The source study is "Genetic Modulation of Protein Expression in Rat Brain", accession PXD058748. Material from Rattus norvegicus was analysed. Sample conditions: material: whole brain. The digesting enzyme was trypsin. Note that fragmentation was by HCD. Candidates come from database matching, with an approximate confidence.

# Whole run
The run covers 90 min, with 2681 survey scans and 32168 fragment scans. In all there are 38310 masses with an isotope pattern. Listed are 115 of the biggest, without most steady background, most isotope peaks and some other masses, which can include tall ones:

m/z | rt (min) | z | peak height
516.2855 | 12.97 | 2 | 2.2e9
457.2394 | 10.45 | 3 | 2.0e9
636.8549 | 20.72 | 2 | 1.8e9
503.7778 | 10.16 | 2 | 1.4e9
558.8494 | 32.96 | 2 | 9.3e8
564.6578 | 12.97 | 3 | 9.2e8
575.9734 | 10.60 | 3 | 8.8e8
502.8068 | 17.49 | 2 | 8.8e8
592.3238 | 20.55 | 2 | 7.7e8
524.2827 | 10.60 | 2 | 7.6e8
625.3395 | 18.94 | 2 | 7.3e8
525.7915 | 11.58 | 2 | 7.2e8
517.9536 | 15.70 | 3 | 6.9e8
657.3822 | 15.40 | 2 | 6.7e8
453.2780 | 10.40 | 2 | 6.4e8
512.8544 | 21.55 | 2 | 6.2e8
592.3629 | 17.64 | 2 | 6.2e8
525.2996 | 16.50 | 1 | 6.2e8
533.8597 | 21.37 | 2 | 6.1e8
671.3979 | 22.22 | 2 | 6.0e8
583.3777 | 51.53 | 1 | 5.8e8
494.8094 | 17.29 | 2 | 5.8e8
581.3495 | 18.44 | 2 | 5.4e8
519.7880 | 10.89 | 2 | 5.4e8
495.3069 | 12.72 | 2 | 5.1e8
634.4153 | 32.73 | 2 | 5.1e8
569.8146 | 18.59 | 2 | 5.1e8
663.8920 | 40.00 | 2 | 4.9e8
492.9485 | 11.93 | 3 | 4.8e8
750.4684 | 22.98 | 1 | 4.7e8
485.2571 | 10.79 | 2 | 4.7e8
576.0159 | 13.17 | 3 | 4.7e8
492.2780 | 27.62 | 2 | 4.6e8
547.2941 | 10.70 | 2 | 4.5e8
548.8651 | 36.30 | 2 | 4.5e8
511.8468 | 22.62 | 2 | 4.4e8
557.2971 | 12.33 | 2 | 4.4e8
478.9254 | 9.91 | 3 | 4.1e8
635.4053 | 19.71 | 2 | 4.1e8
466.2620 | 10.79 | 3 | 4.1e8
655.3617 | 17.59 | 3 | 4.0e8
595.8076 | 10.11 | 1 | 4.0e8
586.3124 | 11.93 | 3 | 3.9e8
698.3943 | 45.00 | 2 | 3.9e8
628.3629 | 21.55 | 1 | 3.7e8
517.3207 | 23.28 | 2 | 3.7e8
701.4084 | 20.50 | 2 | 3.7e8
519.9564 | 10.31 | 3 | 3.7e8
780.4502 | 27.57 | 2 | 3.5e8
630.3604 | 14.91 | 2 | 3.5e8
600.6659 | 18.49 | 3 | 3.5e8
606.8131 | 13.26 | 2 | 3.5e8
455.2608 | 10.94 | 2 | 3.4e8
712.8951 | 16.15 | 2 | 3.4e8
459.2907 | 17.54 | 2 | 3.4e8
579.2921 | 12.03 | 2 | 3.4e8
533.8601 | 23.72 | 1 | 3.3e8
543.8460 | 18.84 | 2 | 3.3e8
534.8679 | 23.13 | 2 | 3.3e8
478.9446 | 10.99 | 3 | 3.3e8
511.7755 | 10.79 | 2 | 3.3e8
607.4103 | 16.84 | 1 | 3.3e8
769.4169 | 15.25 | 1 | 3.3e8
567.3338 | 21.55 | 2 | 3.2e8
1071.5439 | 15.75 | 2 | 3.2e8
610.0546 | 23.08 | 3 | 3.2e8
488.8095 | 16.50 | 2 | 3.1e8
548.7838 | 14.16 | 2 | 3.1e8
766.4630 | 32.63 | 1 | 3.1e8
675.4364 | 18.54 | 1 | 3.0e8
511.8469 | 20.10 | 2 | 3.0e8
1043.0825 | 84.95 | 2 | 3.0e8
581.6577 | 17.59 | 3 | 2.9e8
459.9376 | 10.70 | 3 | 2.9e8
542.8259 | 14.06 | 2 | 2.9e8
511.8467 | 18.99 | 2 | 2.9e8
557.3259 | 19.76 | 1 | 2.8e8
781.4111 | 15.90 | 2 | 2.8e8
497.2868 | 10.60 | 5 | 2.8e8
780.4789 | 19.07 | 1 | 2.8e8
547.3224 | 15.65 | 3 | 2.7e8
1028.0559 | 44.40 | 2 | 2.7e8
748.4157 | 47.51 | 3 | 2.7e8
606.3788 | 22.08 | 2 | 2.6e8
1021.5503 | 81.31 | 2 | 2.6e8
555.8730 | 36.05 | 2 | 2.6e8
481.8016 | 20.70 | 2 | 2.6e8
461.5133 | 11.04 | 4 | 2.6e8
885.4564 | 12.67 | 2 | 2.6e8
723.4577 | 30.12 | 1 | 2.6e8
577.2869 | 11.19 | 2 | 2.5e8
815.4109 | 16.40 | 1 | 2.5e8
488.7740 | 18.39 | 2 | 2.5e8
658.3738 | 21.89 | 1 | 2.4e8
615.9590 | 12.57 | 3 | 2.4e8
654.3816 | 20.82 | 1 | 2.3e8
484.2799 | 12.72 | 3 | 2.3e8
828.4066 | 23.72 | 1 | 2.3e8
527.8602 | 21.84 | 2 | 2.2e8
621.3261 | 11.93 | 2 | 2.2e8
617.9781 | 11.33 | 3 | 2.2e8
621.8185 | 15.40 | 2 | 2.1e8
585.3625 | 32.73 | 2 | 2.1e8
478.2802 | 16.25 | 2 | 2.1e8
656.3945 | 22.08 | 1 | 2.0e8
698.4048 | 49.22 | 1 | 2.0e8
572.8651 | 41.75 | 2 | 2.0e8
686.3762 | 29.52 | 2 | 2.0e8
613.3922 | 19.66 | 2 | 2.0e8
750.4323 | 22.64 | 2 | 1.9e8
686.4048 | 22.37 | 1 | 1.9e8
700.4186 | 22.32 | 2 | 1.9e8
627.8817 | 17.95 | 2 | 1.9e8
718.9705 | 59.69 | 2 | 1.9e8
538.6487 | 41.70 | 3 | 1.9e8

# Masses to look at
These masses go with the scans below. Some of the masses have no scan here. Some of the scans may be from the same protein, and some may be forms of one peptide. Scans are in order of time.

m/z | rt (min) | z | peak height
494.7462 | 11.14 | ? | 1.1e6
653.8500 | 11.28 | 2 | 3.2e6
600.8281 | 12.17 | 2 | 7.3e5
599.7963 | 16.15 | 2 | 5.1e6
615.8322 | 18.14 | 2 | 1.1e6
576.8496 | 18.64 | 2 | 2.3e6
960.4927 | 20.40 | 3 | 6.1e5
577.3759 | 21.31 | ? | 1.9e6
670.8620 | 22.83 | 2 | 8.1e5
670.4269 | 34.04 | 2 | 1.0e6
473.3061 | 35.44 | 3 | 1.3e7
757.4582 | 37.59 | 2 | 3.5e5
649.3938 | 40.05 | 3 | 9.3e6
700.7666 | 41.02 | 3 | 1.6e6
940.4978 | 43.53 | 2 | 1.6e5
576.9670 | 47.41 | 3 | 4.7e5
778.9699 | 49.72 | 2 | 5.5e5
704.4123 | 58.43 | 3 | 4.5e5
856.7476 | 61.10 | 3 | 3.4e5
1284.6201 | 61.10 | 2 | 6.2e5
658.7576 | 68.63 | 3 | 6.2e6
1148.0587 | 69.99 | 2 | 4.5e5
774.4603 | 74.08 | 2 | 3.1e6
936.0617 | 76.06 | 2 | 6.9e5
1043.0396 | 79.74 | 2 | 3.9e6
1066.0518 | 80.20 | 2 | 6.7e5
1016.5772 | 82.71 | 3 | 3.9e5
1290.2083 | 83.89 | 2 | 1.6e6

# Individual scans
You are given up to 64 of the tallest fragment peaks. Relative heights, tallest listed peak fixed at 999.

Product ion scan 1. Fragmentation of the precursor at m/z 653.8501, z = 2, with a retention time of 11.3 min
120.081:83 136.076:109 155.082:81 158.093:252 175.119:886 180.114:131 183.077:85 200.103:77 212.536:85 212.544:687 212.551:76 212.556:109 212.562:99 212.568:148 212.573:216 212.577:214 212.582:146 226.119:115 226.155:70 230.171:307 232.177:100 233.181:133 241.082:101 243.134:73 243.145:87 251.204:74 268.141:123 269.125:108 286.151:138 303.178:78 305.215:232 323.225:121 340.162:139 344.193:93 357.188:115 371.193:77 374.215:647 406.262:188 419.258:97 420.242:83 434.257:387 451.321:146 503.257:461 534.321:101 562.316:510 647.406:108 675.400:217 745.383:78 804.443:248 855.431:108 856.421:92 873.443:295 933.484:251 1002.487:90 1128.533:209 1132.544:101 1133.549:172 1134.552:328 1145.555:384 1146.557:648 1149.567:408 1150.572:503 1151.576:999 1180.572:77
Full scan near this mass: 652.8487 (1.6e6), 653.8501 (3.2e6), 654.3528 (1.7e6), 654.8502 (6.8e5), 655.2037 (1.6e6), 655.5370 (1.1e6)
Sequence: [TMTpro]-EQLEEAQR
Confidence: 99%
Source protein: Collagen alpha-3(VI) chain (Col6a3, A0A8I6AHL9)
Fragment annotation:
175.119,y1
303.178,y2
374.215,y3
503.257,y4
745.383,y6
873.443,y7
434.257,b1
562.316,b2
675.400,b3
804.443,b4
933.484,b5
158.093,y1-NH3
286.151,y2-NH3
357.188,y3-NH3
855.431,y7-H2O
856.421,y7-NH3
406.262,a1
534.321,a2
647.406,a3
371.193,internal QLE
305.215,whole tag

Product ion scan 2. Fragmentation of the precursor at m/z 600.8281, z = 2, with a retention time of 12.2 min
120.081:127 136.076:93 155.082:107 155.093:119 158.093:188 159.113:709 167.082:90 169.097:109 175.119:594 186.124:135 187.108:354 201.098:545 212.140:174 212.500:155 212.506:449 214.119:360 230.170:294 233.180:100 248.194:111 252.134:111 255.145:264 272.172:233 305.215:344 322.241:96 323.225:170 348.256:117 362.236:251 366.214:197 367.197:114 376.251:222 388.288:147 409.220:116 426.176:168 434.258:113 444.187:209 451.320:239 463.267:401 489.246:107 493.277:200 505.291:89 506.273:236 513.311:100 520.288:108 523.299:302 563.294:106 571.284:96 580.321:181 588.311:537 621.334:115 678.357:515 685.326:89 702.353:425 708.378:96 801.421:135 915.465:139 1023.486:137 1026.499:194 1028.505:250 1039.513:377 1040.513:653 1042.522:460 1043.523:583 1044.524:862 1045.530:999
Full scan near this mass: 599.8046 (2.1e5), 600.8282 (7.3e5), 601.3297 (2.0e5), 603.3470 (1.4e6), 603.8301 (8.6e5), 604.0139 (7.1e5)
Sequence: [TMTpro]-GMQGPPGPR
Confidence: 99%
Source protein: WD repeat domain 33 (Wdr33, A0ABK0M9S0)
Fragment annotation:
175.119,y1
272.172,y2
523.299,y5
580.321,y6
708.378,y7
362.236,b1
493.277,b2
621.334,b3
678.357,b4
158.093,y1-NH3
255.145,y2-NH3
409.220,y4-NH3
506.273,y5-NH3
563.294,y6-NH3
252.134,internal GPP
305.215,whole tag

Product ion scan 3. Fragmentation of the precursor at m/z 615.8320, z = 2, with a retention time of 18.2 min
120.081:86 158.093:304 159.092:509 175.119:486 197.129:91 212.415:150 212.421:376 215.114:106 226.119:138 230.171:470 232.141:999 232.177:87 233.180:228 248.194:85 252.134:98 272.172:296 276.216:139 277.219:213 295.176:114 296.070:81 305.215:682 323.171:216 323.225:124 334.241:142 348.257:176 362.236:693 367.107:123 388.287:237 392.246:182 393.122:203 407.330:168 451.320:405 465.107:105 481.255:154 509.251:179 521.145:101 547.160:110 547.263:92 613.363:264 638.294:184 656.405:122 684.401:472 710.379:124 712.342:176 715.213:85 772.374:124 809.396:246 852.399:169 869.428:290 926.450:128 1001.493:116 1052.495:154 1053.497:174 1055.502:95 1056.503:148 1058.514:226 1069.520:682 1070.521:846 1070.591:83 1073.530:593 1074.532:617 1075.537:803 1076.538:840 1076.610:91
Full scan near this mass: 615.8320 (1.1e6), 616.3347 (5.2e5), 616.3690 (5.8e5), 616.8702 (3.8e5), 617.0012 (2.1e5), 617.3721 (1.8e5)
Sequence: [TMTpro]-GPPGAWEGR
Confidence: 99%
Source protein: WD repeat domain 33 (Wdr33, A0ABK0M9S0)
Fragment annotation:
175.119,y1
232.141,y2
547.263,y4
772.374,y7
869.428,y8
362.236,b1
613.363,b4
684.401,b5
158.093,y1-NH3
215.114,y2-NH3
852.399,y8-NH3
334.241,a1
656.405,a5
226.119,internal PGA
252.134,internal PPG
323.171,internal PPGA
509.251,internal PPGAW
638.294,internal PPGAWE
159.092,immonium W
305.215,whole tag

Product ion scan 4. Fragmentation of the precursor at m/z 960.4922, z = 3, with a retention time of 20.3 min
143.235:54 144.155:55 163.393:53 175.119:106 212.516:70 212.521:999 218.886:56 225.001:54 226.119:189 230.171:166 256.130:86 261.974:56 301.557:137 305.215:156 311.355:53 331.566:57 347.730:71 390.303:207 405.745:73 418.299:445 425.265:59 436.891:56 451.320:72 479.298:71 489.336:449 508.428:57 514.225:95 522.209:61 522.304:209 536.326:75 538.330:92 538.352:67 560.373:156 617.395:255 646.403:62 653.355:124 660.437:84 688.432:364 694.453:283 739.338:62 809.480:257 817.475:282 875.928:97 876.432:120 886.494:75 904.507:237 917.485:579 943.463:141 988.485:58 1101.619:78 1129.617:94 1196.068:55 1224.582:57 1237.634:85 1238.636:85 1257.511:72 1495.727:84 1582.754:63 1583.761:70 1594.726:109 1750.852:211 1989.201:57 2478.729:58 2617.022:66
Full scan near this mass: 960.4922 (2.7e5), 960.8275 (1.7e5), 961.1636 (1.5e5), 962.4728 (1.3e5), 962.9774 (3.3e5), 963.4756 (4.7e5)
Sequence: [TMTpro]-LAAGAESPQPASGNSPSEDDRSK[TMTpro]
Confidence: 99%
Source protein: Protein kinase C epsilon type (Prkce, P09216)
Fragment annotation:
451.320,y1
538.352,y2
694.453,y3
347.730,y3 2+
809.480,y4
1237.634,y8
1495.727,y11
1582.754,y12
1750.852,y14
875.928,y14 2+
988.485,y16 2+
1196.068,y21 2+
418.299,b1
489.336,b2
560.373,b3
617.395,b4
688.432,b5
817.475,b6
904.507,b7
1129.617,b9
886.494,b7-H2O
390.303,a1
660.437,a5
1101.619,a9
226.119,internal PQ
256.130,internal PAS
514.225,internal PASGNS
305.215,whole tag
876.432,y14 2+ M+1
1238.636,y8 M+1
1583.761,y12 M+1

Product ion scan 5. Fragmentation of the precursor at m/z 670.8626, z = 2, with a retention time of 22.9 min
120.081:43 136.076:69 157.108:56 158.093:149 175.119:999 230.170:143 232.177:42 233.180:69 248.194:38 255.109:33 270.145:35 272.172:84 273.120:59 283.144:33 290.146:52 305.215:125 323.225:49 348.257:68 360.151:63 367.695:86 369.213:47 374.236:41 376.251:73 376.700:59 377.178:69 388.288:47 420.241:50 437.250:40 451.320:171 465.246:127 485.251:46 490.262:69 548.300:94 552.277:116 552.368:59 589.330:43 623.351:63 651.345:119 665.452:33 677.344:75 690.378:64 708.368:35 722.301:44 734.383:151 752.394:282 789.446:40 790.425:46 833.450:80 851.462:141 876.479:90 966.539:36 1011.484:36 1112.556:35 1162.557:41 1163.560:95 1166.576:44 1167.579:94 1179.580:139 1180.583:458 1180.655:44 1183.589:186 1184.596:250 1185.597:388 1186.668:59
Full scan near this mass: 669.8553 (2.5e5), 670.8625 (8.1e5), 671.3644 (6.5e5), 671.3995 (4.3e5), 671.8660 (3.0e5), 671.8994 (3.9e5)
Sequence: [TMTpro]-C[Carbamidomethyl]SVTVISDR
Confidence: 99%
Source protein: D-aspartate oxidase (Ddo, D3ZDM7)
Fragment annotation:
175.119,y1
290.146,y2
377.178,y3
490.262,y4
589.330,y5
690.378,y6
789.446,y7
876.479,y8
465.246,b1
552.277,b2
651.345,b3
752.394,b4
851.462,b5
157.108,y1-H2O
158.093,y1-NH3
273.120,y2-NH3
360.151,y3-NH3
734.383,b4-H2O
833.450,b5-H2O
437.250,a1
623.351,a3
305.215,whole tag

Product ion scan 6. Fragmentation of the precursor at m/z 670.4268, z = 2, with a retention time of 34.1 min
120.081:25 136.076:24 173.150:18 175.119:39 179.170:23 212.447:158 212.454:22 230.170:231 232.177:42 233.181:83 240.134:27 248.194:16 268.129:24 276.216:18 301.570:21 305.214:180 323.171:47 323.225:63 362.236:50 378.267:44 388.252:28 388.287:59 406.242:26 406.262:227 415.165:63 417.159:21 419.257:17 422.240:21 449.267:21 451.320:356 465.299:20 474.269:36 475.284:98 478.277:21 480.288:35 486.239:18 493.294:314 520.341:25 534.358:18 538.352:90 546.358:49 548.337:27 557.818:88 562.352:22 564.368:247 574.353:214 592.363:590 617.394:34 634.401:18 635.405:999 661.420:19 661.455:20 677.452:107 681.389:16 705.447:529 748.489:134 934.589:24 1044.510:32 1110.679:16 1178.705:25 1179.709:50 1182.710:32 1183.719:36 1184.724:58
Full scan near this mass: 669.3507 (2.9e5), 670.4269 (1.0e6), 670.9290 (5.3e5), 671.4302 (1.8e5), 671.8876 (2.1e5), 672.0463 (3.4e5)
Sequence: [TMTpro]-TSVIPSK[TMTpro]
Confidence: 98%
Source protein: Inner nuclear membrane protein Man1 (Lemd3, A0A8I6GK62)
Fragment annotation:
451.320,y1
538.352,y2
635.405,y3
748.489,y4
934.589,y6
406.262,b1
493.294,b2
592.363,b3
705.447,b4
520.341,y2-H2O
617.394,y3-H2O
475.284,b2-H2O
574.353,b3-H2O
378.267,a1
465.299,a2
564.368,a3
677.452,a4
661.420,precursor-H2O 2+
305.214,whole tag

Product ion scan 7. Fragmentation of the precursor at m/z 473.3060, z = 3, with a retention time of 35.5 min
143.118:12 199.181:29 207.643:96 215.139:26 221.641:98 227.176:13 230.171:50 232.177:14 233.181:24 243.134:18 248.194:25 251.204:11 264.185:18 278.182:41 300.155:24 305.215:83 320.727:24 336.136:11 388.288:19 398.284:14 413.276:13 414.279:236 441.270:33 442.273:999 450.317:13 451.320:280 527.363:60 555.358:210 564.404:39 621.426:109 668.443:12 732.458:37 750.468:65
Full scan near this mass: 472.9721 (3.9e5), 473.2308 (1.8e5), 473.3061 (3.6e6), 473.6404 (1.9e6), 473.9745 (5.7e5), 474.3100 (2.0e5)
Sequence: [TMTpro]-HIIEGLK[TMTpro]
Confidence: 99%
Source protein: Voltage-gated potassium channel subunit beta-2 (Kcnab2, P62483) (or a close relative)
Fragment annotation:
451.320,y1
564.404,y2
621.426,y3
750.468,y4
442.273,b1
221.641,b1 2+
555.358,b2
278.182,b2 2+
668.443,b3
732.458,y4-H2O
414.279,a1
527.363,a2
199.181,internal II-CO
215.139,internal IE-CO
227.176,internal II
243.134,internal IE
300.155,internal IEG
305.215,whole tag

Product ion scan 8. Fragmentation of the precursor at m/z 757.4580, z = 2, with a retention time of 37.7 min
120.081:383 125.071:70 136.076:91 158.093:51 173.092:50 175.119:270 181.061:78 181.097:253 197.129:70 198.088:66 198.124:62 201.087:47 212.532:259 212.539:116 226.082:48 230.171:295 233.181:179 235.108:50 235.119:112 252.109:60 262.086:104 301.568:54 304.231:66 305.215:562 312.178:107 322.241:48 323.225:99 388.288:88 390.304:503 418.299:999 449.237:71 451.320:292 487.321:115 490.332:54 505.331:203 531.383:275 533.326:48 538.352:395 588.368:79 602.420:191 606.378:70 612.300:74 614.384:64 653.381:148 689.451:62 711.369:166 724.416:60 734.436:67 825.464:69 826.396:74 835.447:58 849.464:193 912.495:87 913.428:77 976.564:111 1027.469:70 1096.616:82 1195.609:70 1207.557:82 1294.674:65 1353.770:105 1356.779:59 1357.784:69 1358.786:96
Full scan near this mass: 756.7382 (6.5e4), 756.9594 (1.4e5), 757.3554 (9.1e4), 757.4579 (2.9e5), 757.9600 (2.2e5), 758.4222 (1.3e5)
Sequence: [TMTpro]-ILASTADSK[TMTpro]
Confidence: 99%
Source protein: Rho guanine nucleotide exchange factor 12 (Arhgef12, Q5BMA6)
Fragment annotation:
451.320,y1
538.352,y2
653.381,y3
724.416,y4
825.464,y5
912.495,y6
1096.616,y8
418.299,b1
531.383,b2
602.420,b3
689.451,b4
976.564,b7
390.304,a1
305.215,whole tag

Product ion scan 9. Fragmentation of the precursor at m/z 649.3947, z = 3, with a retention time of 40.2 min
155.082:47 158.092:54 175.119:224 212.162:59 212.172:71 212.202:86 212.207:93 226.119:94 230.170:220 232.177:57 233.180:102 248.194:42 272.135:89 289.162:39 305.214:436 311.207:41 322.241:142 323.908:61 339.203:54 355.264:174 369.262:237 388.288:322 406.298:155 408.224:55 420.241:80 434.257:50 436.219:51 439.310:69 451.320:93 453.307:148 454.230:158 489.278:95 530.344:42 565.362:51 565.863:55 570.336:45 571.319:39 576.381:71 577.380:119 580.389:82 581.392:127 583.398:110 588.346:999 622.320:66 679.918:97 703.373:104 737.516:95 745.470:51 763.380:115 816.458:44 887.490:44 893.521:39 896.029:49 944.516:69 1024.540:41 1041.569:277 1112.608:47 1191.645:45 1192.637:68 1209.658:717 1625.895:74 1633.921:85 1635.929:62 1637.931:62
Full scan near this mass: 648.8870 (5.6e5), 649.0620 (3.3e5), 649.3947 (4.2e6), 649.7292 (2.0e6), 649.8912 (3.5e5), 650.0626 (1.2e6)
Sequence: [TMTpro]-K[TMTpro]PAPGALDVSLNR
Confidence: 99%
Source protein: COP9 signalosome complex subunit 8 (Cops8, Q6P4Z9)
Fragment annotation:
175.119,y1
289.162,y2
489.278,y4
588.346,y5
703.373,y6
816.458,y7
887.490,y8
944.516,y9
1041.569,y10
1112.608,y11
1209.658,y12
737.516,b1
369.262,b1 2+
453.307,b3 2+
530.344,b5 2+
565.863,b6 2+
679.918,b8 2+
158.092,y1-NH3
272.135,y2-NH3
570.336,y5-H2O
571.319,y5-NH3
1024.540,y10-NH3
1191.645,y12-H2O
1192.637,y12-NH3
155.082,internal PG
226.119,internal APG
339.203,internal PGAL
454.230,internal PGALD
305.214,whole tag

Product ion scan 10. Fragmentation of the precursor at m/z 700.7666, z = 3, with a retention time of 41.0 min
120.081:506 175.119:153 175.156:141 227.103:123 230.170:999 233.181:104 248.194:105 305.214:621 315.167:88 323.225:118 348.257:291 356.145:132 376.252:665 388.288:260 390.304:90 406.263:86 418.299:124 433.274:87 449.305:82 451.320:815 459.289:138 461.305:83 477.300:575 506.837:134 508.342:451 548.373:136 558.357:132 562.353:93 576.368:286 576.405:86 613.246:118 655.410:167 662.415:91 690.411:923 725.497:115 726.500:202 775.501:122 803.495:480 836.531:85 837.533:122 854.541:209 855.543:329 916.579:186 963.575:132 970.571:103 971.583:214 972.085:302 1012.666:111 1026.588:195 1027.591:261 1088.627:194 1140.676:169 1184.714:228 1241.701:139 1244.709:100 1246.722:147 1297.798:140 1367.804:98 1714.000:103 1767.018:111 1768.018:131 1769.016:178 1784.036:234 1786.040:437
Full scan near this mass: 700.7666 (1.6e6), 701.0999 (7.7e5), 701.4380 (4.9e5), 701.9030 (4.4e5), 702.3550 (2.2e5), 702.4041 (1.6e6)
Sequence: [TMTpro]-ATVNLLGDEK[TMTpro]K[TMTpro]
Confidence: 98%
Source protein: Receptor expression-enhancing protein 5 (Reep5, B2RZ37)
Fragment annotation:
451.320,y1
1012.666,y3
506.837,y3 2+
1184.714,y5
1297.798,y6
376.252,b1
477.300,b2
576.368,b3
690.411,b4
803.495,b5
916.579,b6
1088.627,b8
459.289,b2-H2O
558.357,b3-H2O
348.257,a1
449.305,a2
548.373,a3
662.415,a4
775.501,a5
315.167,internal TVN
305.214,whole tag

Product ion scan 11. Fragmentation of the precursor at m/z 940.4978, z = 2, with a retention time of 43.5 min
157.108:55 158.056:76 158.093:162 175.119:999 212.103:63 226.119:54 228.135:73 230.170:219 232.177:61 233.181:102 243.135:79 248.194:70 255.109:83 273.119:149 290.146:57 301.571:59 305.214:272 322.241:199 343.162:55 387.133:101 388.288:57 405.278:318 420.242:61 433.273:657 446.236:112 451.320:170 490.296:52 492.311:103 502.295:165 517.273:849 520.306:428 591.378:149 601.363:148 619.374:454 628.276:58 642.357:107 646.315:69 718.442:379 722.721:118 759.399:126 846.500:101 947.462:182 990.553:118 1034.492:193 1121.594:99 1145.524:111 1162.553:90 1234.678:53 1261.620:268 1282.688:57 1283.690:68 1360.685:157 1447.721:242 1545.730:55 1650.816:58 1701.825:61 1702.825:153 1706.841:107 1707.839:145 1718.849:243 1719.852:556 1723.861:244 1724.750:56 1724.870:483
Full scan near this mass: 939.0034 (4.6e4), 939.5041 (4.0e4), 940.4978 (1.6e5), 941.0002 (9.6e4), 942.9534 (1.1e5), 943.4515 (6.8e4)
Sequence: [TMTpro]-QSVVQSGMLEAGVDR
Confidence: 99%
Source protein: Biorientation of chromosomes in cell division protein 1 (Bod1, Q6AYJ2)
Fragment annotation:
175.119,y1
290.146,y2
446.236,y4
517.273,y5
646.315,y6
759.399,y7
947.462,y9
1034.492,y10
1162.553,y11
1261.620,y12
1360.685,y13
1447.721,y14
433.273,b1
520.306,b2
619.374,b3
718.442,b4
846.500,b5
990.553,b7
1121.594,b8
1234.678,b9
157.108,y1-H2O
158.093,y1-NH3
273.119,y2-NH3
1145.524,y11-NH3
502.295,b2-H2O
601.363,b3-H2O
405.278,a1
492.311,a2
591.378,a3
228.135,internal VQ
243.135,internal LE
343.162,internal AGVD
305.214,whole tag

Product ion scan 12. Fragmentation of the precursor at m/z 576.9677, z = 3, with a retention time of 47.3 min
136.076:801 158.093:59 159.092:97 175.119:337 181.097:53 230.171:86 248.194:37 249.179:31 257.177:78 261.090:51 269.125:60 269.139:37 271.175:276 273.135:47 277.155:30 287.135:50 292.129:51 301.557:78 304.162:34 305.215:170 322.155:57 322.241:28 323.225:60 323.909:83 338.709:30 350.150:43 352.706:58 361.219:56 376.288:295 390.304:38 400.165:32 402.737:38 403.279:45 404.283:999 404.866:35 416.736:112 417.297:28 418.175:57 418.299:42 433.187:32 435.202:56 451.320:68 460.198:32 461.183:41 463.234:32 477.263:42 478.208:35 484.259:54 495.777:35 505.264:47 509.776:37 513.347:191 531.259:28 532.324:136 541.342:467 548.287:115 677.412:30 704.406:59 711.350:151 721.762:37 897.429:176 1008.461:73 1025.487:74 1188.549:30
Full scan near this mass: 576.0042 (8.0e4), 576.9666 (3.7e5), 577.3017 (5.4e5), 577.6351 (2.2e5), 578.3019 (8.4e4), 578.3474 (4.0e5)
Sequence: [TMTpro]-VHYQWYLMER
Confidence: 99%
Source protein: NADH dehydrogenase [ubiquinone] 1 alpha subcomplex subunit 1 (Ndufa1_predicted, A6JMH9)
Fragment annotation:
175.119,y1
304.162,y2
435.202,y3
548.287,y4
711.350,y5
897.429,y6
1025.487,y7
1188.549,y8
404.283,b1
541.342,b2
271.175,b2 2+
704.406,b3
352.706,b3 2+
416.736,b4 2+
509.776,b5 2+
158.093,y1-NH3
287.135,y2-NH3
418.175,y3-NH3
531.259,y4-NH3
1008.461,y7-NH3
376.288,a1
513.347,a2
261.090,internal ME
277.155,internal YL
292.129,internal YQ
322.155,internal WY-CO
350.150,internal WY
463.234,internal WYL
478.208,internal YQW
136.076,immonium Y
159.092,immonium W
305.215,whole tag

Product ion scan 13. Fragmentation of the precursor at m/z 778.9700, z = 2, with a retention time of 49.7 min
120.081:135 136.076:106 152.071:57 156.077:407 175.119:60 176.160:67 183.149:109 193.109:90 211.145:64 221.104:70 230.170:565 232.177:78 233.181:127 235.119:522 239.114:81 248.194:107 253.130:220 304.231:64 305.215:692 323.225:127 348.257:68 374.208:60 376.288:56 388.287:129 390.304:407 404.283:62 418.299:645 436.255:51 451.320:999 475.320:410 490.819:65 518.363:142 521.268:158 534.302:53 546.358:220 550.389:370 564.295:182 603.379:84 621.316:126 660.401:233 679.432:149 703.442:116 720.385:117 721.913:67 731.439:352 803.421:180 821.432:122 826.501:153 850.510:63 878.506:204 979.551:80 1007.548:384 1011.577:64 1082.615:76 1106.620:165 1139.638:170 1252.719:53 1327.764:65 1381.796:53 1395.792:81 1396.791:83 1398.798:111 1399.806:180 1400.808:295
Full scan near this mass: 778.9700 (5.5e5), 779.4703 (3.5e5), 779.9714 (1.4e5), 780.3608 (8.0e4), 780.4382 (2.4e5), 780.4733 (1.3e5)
Sequence: [TMTpro]-LGAGGAFEVK[TMTpro]
Confidence: 99%
Source protein: Microtubule-associated serine/threonine-protein kinase 1 (Mast1, Q810W7)
Fragment annotation:
451.320,y1
550.389,y2
679.432,y3
826.501,y4
1011.577,y7
1082.615,y8
1139.638,y9
418.299,b1
475.320,b2
546.358,b3
603.379,b4
660.401,b5
731.439,b6
878.506,b7
1007.548,b8
1106.620,b9
390.304,a1
518.363,a3
703.442,a6
850.510,a7
979.551,a8
120.081,immonium F
305.215,whole tag

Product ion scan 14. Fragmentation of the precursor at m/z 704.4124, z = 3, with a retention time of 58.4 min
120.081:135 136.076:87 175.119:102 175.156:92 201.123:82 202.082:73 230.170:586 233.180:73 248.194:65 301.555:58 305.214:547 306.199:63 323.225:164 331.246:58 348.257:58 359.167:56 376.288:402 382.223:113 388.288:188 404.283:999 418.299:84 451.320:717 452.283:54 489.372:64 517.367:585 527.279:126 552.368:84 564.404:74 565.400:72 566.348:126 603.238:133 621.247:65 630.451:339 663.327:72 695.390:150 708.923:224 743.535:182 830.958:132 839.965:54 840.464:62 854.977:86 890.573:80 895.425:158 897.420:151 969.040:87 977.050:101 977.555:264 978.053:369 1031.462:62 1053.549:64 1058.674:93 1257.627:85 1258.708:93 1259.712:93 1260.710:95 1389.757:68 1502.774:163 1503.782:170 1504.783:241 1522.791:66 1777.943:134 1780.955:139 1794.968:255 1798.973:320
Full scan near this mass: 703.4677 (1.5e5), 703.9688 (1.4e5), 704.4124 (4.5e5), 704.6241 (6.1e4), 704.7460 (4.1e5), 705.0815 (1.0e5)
Sequence: [TMTpro]-VIILSLDRSDEDK[TMTpro]
Confidence: 99%
Source protein: Eukaryotic translation initiation factor 4 gamma 2 (Eif4g2, A0ABZ3NNC4)
Fragment annotation:
451.320,y1
566.348,y2
695.390,y3
1053.549,y6
527.279,y6 2+
404.283,b1
517.367,b2
630.451,b3
743.535,b4
1058.674,b7
708.923,b10 2+
830.958,b12 2+
376.288,a1
489.372,a2
359.167,internal DRS
305.214,whole tag

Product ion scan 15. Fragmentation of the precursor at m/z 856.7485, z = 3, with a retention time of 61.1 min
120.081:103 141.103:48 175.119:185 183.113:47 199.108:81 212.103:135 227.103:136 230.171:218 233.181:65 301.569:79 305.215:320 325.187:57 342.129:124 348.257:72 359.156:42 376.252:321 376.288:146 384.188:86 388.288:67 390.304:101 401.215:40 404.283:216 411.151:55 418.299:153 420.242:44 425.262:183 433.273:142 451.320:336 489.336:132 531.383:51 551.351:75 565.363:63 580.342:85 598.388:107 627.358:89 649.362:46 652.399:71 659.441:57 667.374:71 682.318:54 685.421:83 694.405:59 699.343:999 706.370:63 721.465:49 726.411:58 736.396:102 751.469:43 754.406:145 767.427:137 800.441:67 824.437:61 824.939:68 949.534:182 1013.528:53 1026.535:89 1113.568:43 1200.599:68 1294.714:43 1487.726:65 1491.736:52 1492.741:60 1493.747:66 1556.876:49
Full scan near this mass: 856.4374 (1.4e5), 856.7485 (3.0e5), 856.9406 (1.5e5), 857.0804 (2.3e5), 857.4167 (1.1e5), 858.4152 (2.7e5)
Sequence: [TMTpro]-QFSSPEDC[Carbamidomethyl]LSSPEFLDHIR
Confidence: 99%
Source protein: Neuroglobin (Ngb, Q99JA8)
Fragment annotation:
175.119,y1
425.262,y3
800.441,y6
1026.535,y8
1113.568,y9
1200.599,y10
433.273,b1
580.342,b2
667.374,b3
754.406,b4
649.362,b3-H2O
736.396,b4-H2O
726.411,a4
120.081,immonium F
305.215,whole tag

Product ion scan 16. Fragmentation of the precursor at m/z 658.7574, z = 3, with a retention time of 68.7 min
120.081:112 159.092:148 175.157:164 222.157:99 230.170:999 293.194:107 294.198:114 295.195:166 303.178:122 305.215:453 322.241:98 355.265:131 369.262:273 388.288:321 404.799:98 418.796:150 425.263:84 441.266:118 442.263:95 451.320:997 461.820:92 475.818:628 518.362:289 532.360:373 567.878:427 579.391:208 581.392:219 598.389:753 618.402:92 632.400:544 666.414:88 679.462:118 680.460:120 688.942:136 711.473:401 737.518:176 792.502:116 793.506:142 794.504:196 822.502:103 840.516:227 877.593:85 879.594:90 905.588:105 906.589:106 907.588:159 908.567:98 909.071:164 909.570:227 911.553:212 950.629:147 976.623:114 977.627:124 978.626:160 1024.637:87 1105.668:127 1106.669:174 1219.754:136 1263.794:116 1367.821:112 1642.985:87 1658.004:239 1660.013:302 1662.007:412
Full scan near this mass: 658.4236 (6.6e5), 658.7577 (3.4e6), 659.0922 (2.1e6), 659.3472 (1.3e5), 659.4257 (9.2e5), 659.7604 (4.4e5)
Sequence: [TMTpro]-K[TMTpro]VNLAELFK[TMTpro]
Confidence: 99%
Source protein: Peroxiredoxin-5, mitochondrial (Prdx5, Q9R063)
Fragment annotation:
451.320,y1
598.389,y2
711.473,y3
840.516,y4
911.553,y5
1024.637,y6
737.518,b1
369.262,b1 2+
418.796,b2 2+
950.629,b3
475.818,b3 2+
532.360,b4 2+
567.878,b5 2+
1263.794,b6
632.400,b6 2+
688.942,b7 2+
822.502,y4-H2O
120.081,immonium F
305.215,whole tag

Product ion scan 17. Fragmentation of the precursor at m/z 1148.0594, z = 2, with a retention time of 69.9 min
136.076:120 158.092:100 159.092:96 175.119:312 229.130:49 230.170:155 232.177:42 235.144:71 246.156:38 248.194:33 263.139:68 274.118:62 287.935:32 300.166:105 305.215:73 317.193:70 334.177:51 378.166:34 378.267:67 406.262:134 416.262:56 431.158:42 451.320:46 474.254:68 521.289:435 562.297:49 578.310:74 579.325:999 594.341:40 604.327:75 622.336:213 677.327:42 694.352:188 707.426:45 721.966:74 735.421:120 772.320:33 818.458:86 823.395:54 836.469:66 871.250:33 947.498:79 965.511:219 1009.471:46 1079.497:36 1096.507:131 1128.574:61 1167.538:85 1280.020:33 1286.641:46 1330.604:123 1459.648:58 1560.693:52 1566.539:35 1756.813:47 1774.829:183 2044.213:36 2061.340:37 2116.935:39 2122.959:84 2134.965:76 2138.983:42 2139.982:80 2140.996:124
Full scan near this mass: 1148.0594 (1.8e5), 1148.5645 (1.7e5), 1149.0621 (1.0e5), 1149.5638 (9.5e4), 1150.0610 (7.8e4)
Sequence: [TMTpro]-TDTLTEYASWEDYVAAR
Confidence: 99%
Source protein: Adhesion G protein-coupled receptor L1 (Adgrl1, O88917)
Fragment annotation:
175.119,y1
246.156,y2
317.193,y3
416.262,y4
579.325,y5
694.352,y6
823.395,y7
1009.471,y8
1096.507,y9
1167.538,y10
1330.604,y11
1459.648,y12
1560.693,y13
1774.829,y15
406.262,b1
521.289,b2
622.336,b3
735.421,b4
836.469,b5
965.511,b6
1128.574,b7
1286.641,b9
158.092,y1-NH3
229.130,y2-NH3
300.166,y3-NH3
562.297,y5-NH3
677.327,y6-NH3
1756.813,y15-H2O
604.327,b3-H2O
818.458,b5-H2O
947.498,b6-H2O
378.267,a1
594.341,a3
707.426,a4
235.144,internal YV-CO
263.139,internal YV
274.118,internal SW
334.177,internal YVA
378.166,internal DYV
431.158,internal WED
136.076,immonium Y
159.092,immonium W
305.215,whole tag

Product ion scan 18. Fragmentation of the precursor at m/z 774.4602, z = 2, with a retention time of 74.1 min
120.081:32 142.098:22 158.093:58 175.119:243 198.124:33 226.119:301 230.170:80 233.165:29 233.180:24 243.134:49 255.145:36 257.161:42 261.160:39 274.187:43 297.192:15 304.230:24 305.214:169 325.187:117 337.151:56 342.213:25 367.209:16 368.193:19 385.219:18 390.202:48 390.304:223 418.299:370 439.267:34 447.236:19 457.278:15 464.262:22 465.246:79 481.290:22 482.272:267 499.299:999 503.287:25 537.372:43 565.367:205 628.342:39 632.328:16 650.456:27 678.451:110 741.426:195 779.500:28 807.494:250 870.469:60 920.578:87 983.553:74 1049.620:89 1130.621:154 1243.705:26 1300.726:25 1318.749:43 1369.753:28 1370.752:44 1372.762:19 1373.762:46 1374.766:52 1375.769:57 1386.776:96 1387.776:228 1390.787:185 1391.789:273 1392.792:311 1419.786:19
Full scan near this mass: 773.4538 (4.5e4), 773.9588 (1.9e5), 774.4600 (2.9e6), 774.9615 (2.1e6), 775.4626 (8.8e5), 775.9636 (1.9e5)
Sequence: [TMTpro]-LFLELEPQVR
Confidence: 99%
Source protein: COP9 signalosome complex subunit 1 (Gps1, P97834)
Fragment annotation:
175.119,y1
274.187,y2
499.299,y4
628.342,y5
741.426,y6
870.469,y7
983.553,y8
1130.621,y9
418.299,b1
565.367,b2
678.451,b3
807.494,b4
920.578,b5
1049.620,b6
158.093,y1-NH3
257.161,y2-NH3
385.219,y3-NH3
481.290,y4-H2O
482.272,y4-NH3
390.304,a1
537.372,a2
650.456,a3
779.500,a4
198.124,internal PQ-CO
226.119,internal PQ
233.165,internal FL-CO
243.134,internal LE
261.160,internal FL
325.187,internal PQV
390.202,internal FLE
503.287,internal FLEL
120.081,immonium F
305.214,whole tag

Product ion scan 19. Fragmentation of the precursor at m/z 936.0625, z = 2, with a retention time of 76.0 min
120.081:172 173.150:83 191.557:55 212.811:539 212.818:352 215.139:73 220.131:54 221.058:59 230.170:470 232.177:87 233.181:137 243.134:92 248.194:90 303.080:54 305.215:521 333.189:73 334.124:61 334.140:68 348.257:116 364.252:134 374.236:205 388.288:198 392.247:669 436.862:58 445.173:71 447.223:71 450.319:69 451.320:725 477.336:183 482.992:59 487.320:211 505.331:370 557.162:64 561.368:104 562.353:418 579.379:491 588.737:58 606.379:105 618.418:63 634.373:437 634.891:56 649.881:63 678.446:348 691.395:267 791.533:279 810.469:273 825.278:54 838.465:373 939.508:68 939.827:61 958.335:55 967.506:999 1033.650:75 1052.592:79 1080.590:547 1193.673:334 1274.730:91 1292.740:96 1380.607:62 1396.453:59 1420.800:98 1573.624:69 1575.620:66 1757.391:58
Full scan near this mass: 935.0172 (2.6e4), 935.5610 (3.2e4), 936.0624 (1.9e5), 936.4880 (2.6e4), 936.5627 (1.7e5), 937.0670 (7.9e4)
Sequence: [TMTpro]-SIEGFEILVQK[TMTpro]
Confidence: 99%
Source protein: Myotubularin (Mtm1, Q6AXQ4)
Fragment annotation:
451.320,y1
579.379,y2
678.446,y3
791.533,y4
1033.650,y6
392.247,b1
505.331,b2
634.373,b3
691.395,b4
838.465,b5
967.506,b6
1080.590,b7
1193.673,b8
1292.740,b9
1420.800,b10
561.368,y2-H2O
562.353,y2-NH3
487.320,b2-H2O
1274.730,b9-H2O
364.252,a1
477.336,a2
606.379,a3
810.469,a5
939.508,a6
1052.592,a7
215.139,internal IE-CO
243.134,internal IE
334.140,internal EGF
447.223,internal IEGF
120.081,immonium F
305.215,whole tag

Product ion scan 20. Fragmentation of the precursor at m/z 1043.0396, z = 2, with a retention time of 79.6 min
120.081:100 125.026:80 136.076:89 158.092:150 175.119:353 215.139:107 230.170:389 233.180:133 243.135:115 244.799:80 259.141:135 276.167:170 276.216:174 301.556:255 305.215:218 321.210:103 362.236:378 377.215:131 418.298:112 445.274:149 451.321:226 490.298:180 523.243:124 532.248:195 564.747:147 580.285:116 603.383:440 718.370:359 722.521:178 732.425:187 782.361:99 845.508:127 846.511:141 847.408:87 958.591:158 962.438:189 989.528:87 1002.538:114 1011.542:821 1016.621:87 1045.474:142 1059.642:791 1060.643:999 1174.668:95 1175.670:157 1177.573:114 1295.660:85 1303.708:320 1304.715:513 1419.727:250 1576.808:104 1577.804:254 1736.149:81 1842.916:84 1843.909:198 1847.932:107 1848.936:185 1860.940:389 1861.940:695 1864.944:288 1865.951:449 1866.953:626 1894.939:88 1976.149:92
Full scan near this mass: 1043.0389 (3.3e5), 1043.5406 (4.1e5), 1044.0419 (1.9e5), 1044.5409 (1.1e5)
Sequence: [TMTpro]-GM[Oxidation]GTDEDTLIEILTTR
Confidence: 99%
Source protein: Annexin A3 (Anxa3, P14669)
Fragment annotation:
175.119,y1
276.167,y2
377.215,y3
490.298,y4
603.383,y5
732.425,y6
845.508,y7
958.591,y8
1059.642,y9
1174.668,y10
1303.708,y11
1576.808,y14
362.236,b1
782.361,b5
158.092,y1-NH3
259.141,y2-NH3
445.274,b2-CH4SO
718.370,b5-CH4SO
847.408,b6-CH4SO
962.438,b7-CH4SO
305.215,whole tag
1060.643,y9 M+1

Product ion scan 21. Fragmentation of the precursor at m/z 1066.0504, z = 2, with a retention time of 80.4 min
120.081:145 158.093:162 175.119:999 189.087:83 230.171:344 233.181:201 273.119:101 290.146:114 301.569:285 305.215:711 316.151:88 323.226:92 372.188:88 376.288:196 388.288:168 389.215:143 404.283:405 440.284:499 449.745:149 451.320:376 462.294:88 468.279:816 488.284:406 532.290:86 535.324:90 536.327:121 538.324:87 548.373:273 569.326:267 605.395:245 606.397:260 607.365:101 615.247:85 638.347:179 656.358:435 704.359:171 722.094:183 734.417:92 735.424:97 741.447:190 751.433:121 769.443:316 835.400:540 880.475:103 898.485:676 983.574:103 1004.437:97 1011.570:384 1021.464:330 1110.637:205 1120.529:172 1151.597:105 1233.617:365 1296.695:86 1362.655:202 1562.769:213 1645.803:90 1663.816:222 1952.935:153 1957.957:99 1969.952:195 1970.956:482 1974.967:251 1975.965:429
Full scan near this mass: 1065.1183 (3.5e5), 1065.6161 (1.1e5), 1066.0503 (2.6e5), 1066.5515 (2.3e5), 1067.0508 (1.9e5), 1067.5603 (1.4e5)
Sequence: [TMTpro]-YTSIELVGEMSEVVDR
Confidence: 99%
Source protein: Transportin 3 (Tnpo3, D4AAM0)
Fragment annotation:
175.119,y1
290.146,y2
389.215,y3
488.284,y4
704.359,y6
835.400,y7
1021.464,y9
1120.529,y10
1233.617,y11
1362.655,y12
1562.769,y14
1663.816,y15
468.279,b1
569.326,b2
656.358,b3
769.443,b4
898.485,b5
1011.570,b6
1110.637,b7
1296.695,b9
158.093,y1-NH3
273.119,y2-NH3
372.188,y3-NH3
1004.437,y9-NH3
1645.803,y15-H2O
638.347,b3-H2O
751.433,b4-H2O
880.475,b5-H2O
440.284,a1
741.447,a4
983.574,a6
189.087,internal TS
316.151,internal SEV
305.215,whole tag

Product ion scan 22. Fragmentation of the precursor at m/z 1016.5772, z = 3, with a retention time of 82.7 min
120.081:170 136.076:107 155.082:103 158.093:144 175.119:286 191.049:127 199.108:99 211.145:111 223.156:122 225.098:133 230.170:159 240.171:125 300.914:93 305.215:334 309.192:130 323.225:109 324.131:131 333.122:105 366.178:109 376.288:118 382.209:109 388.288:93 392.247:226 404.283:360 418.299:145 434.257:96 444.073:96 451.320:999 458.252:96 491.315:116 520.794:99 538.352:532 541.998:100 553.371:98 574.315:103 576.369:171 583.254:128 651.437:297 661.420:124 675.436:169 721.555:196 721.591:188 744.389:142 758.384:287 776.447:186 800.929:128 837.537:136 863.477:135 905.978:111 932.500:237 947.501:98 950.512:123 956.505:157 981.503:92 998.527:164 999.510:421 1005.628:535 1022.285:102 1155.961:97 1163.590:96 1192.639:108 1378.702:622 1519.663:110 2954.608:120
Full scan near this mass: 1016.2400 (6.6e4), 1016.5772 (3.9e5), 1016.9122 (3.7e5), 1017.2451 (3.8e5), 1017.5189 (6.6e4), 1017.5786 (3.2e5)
Sequence: [TMTpro]-VSLGDSSLEADHIISTIPASVLSK[TMTpro]
Confidence: 99%
Source protein: Amine oxidase (Ppox, D3ZVN7)
Fragment annotation:
451.320,y1
538.352,y2
651.437,y3
837.537,y5
1005.628,y7
404.283,b1
491.315,b2
661.420,b4
776.447,b5
863.477,b6
950.512,b7
1192.639,b9
1378.702,b11
758.384,b12 2+
932.500,b7-H2O
905.978,b15-H2O 2+
956.505,b16-H2O 2+
376.288,a1
211.145,internal IP
324.131,internal ADH
366.178,internal DHI
305.215,whole tag

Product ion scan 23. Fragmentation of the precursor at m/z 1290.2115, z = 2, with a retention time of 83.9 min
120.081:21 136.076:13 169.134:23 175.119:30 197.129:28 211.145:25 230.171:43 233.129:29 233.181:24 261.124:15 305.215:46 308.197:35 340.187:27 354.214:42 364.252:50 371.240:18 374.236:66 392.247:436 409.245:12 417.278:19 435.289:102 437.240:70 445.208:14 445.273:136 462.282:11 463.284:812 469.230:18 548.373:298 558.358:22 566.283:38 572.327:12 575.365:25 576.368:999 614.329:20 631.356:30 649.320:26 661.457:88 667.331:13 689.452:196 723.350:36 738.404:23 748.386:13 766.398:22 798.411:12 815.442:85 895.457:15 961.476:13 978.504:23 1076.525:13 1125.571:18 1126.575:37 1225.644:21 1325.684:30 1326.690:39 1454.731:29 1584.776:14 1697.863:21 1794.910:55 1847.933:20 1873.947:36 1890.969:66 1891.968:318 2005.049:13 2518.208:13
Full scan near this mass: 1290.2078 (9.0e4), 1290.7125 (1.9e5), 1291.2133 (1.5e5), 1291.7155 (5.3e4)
Sequence: [TMTpro]-SALIPPLEETVFYPSPYPVR
Confidence: 99%
Source protein: Presenilin-associated rhomboid-like protein, mitochondrial (Parl, Q3B8P0)
Fragment annotation:
175.119,y1
371.240,y3
631.356,y5
815.442,y7
978.504,y8
1125.571,y9
1325.684,y11
1454.731,y12
1890.969,y16
392.247,b1
463.284,b2
576.368,b3
689.452,b4
354.214,y3-NH3
614.329,y5-NH3
798.411,y7-NH3
961.476,y8-NH3
1873.947,y16-NH3
445.273,b2-H2O
558.358,b3-H2O
364.252,a1
435.289,a2
548.373,a3
661.457,a4
169.134,internal PV-CO
197.129,internal PV
211.145,internal IP
233.129,internal YP-CO
261.124,internal YP
308.197,internal IPP
340.187,internal PLE
437.240,internal PPLE
445.208,internal YPSP
469.230,internal PLEE
566.283,internal PPLEE
667.331,internal PPLEET
120.081,immonium F
136.076,immonium Y
305.215,whole tag
1326.690,y11 M+1

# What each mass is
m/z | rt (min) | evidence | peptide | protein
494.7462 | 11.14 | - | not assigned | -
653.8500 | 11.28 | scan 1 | [TMTpro]-EQLEEAQR | Col6a3
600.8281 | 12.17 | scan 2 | [TMTpro]-GMQGPPGPR | Wdr33
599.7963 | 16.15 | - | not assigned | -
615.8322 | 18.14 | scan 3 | [TMTpro]-GPPGAWEGR | Wdr33
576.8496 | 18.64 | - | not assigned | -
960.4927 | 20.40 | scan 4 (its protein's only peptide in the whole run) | [TMTpro]-LAAGAESPQPASGNSPSEDDRSK[TMTpro] | Prkce (rests on one peptide)
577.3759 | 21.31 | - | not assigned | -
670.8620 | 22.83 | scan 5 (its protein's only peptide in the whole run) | [TMTpro]-C[Carbamidomethyl]SVTVISDR | Ddo (rests on one peptide)
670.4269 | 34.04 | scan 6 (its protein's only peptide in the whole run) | [TMTpro]-TSVIPSK[TMTpro] | Lemd3 (rests on one peptide)
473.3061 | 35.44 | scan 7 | [TMTpro]-HIIEGLK[TMTpro] | Kcnab2 (or a close relative)
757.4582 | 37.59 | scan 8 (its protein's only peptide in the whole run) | [TMTpro]-ILASTADSK[TMTpro] | Arhgef12 (rests on one peptide)
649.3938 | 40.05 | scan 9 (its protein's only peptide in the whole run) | [TMTpro]-K[TMTpro]PAPGALDVSLNR | Cops8 (rests on one peptide)
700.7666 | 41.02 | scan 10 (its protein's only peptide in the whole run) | [TMTpro]-ATVNLLGDEK[TMTpro]K[TMTpro] | Reep5 (rests on one peptide)
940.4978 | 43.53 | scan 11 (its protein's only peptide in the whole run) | [TMTpro]-QSVVQSGMLEAGVDR | Bod1 (rests on one peptide)
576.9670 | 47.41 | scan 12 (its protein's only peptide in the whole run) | [TMTpro]-VHYQWYLMER | NADH dehydrogenase [ubiquinone] 1 alpha subcomplex subunit 1 (A6JMH9) (rests on one peptide)
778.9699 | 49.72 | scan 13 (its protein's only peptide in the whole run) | [TMTpro]-LGAGGAFEVK[TMTpro] | Mast1 (rests on one peptide)
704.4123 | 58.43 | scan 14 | [TMTpro]-VIILSLDRSDEDK[TMTpro] | Eif4g2
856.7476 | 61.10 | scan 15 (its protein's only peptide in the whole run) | [TMTpro]-QFSSPEDC[Carbamidomethyl]LSSPEFLDHIR | Ngb (rests on one peptide)
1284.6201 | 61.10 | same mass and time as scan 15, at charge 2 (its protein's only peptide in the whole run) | [TMTpro]-QFSSPEDC[Carbamidomethyl]LSSPEFLDHIR | Ngb (rests on one peptide)
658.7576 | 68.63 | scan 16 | [TMTpro]-K[TMTpro]VNLAELFK[TMTpro] | Prdx5
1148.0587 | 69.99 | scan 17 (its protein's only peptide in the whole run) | [TMTpro]-TDTLTEYASWEDYVAAR | Adgrl1 (rests on one peptide)
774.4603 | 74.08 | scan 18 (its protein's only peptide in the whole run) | [TMTpro]-LFLELEPQVR | Gps1 (rests on one peptide)
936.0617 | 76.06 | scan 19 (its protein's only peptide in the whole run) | [TMTpro]-SIEGFEILVQK[TMTpro] | Mtm1 (rests on one peptide)
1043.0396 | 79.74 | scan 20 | [TMTpro]-GM[Oxidation]GTDEDTLIEILTTR | Anxa3
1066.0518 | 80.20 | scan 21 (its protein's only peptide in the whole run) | [TMTpro]-YTSIELVGEMSEVVDR | Tnpo3 (rests on one peptide)
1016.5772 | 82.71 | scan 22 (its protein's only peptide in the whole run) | [TMTpro]-VSLGDSSLEADHIISTIPASVLSK[TMTpro] | Ppox (rests on one peptide)
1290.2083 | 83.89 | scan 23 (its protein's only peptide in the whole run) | [TMTpro]-SALIPPLEETVFYPSPYPVR | Parl (rests on one peptide)

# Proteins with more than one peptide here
- Scans 2 and 3: 2 peptides of WD repeat domain 33 (Wdr33, A0ABK0M9S0). These scans cover residues 738-746 and 1066-1074 of its 1331 residues.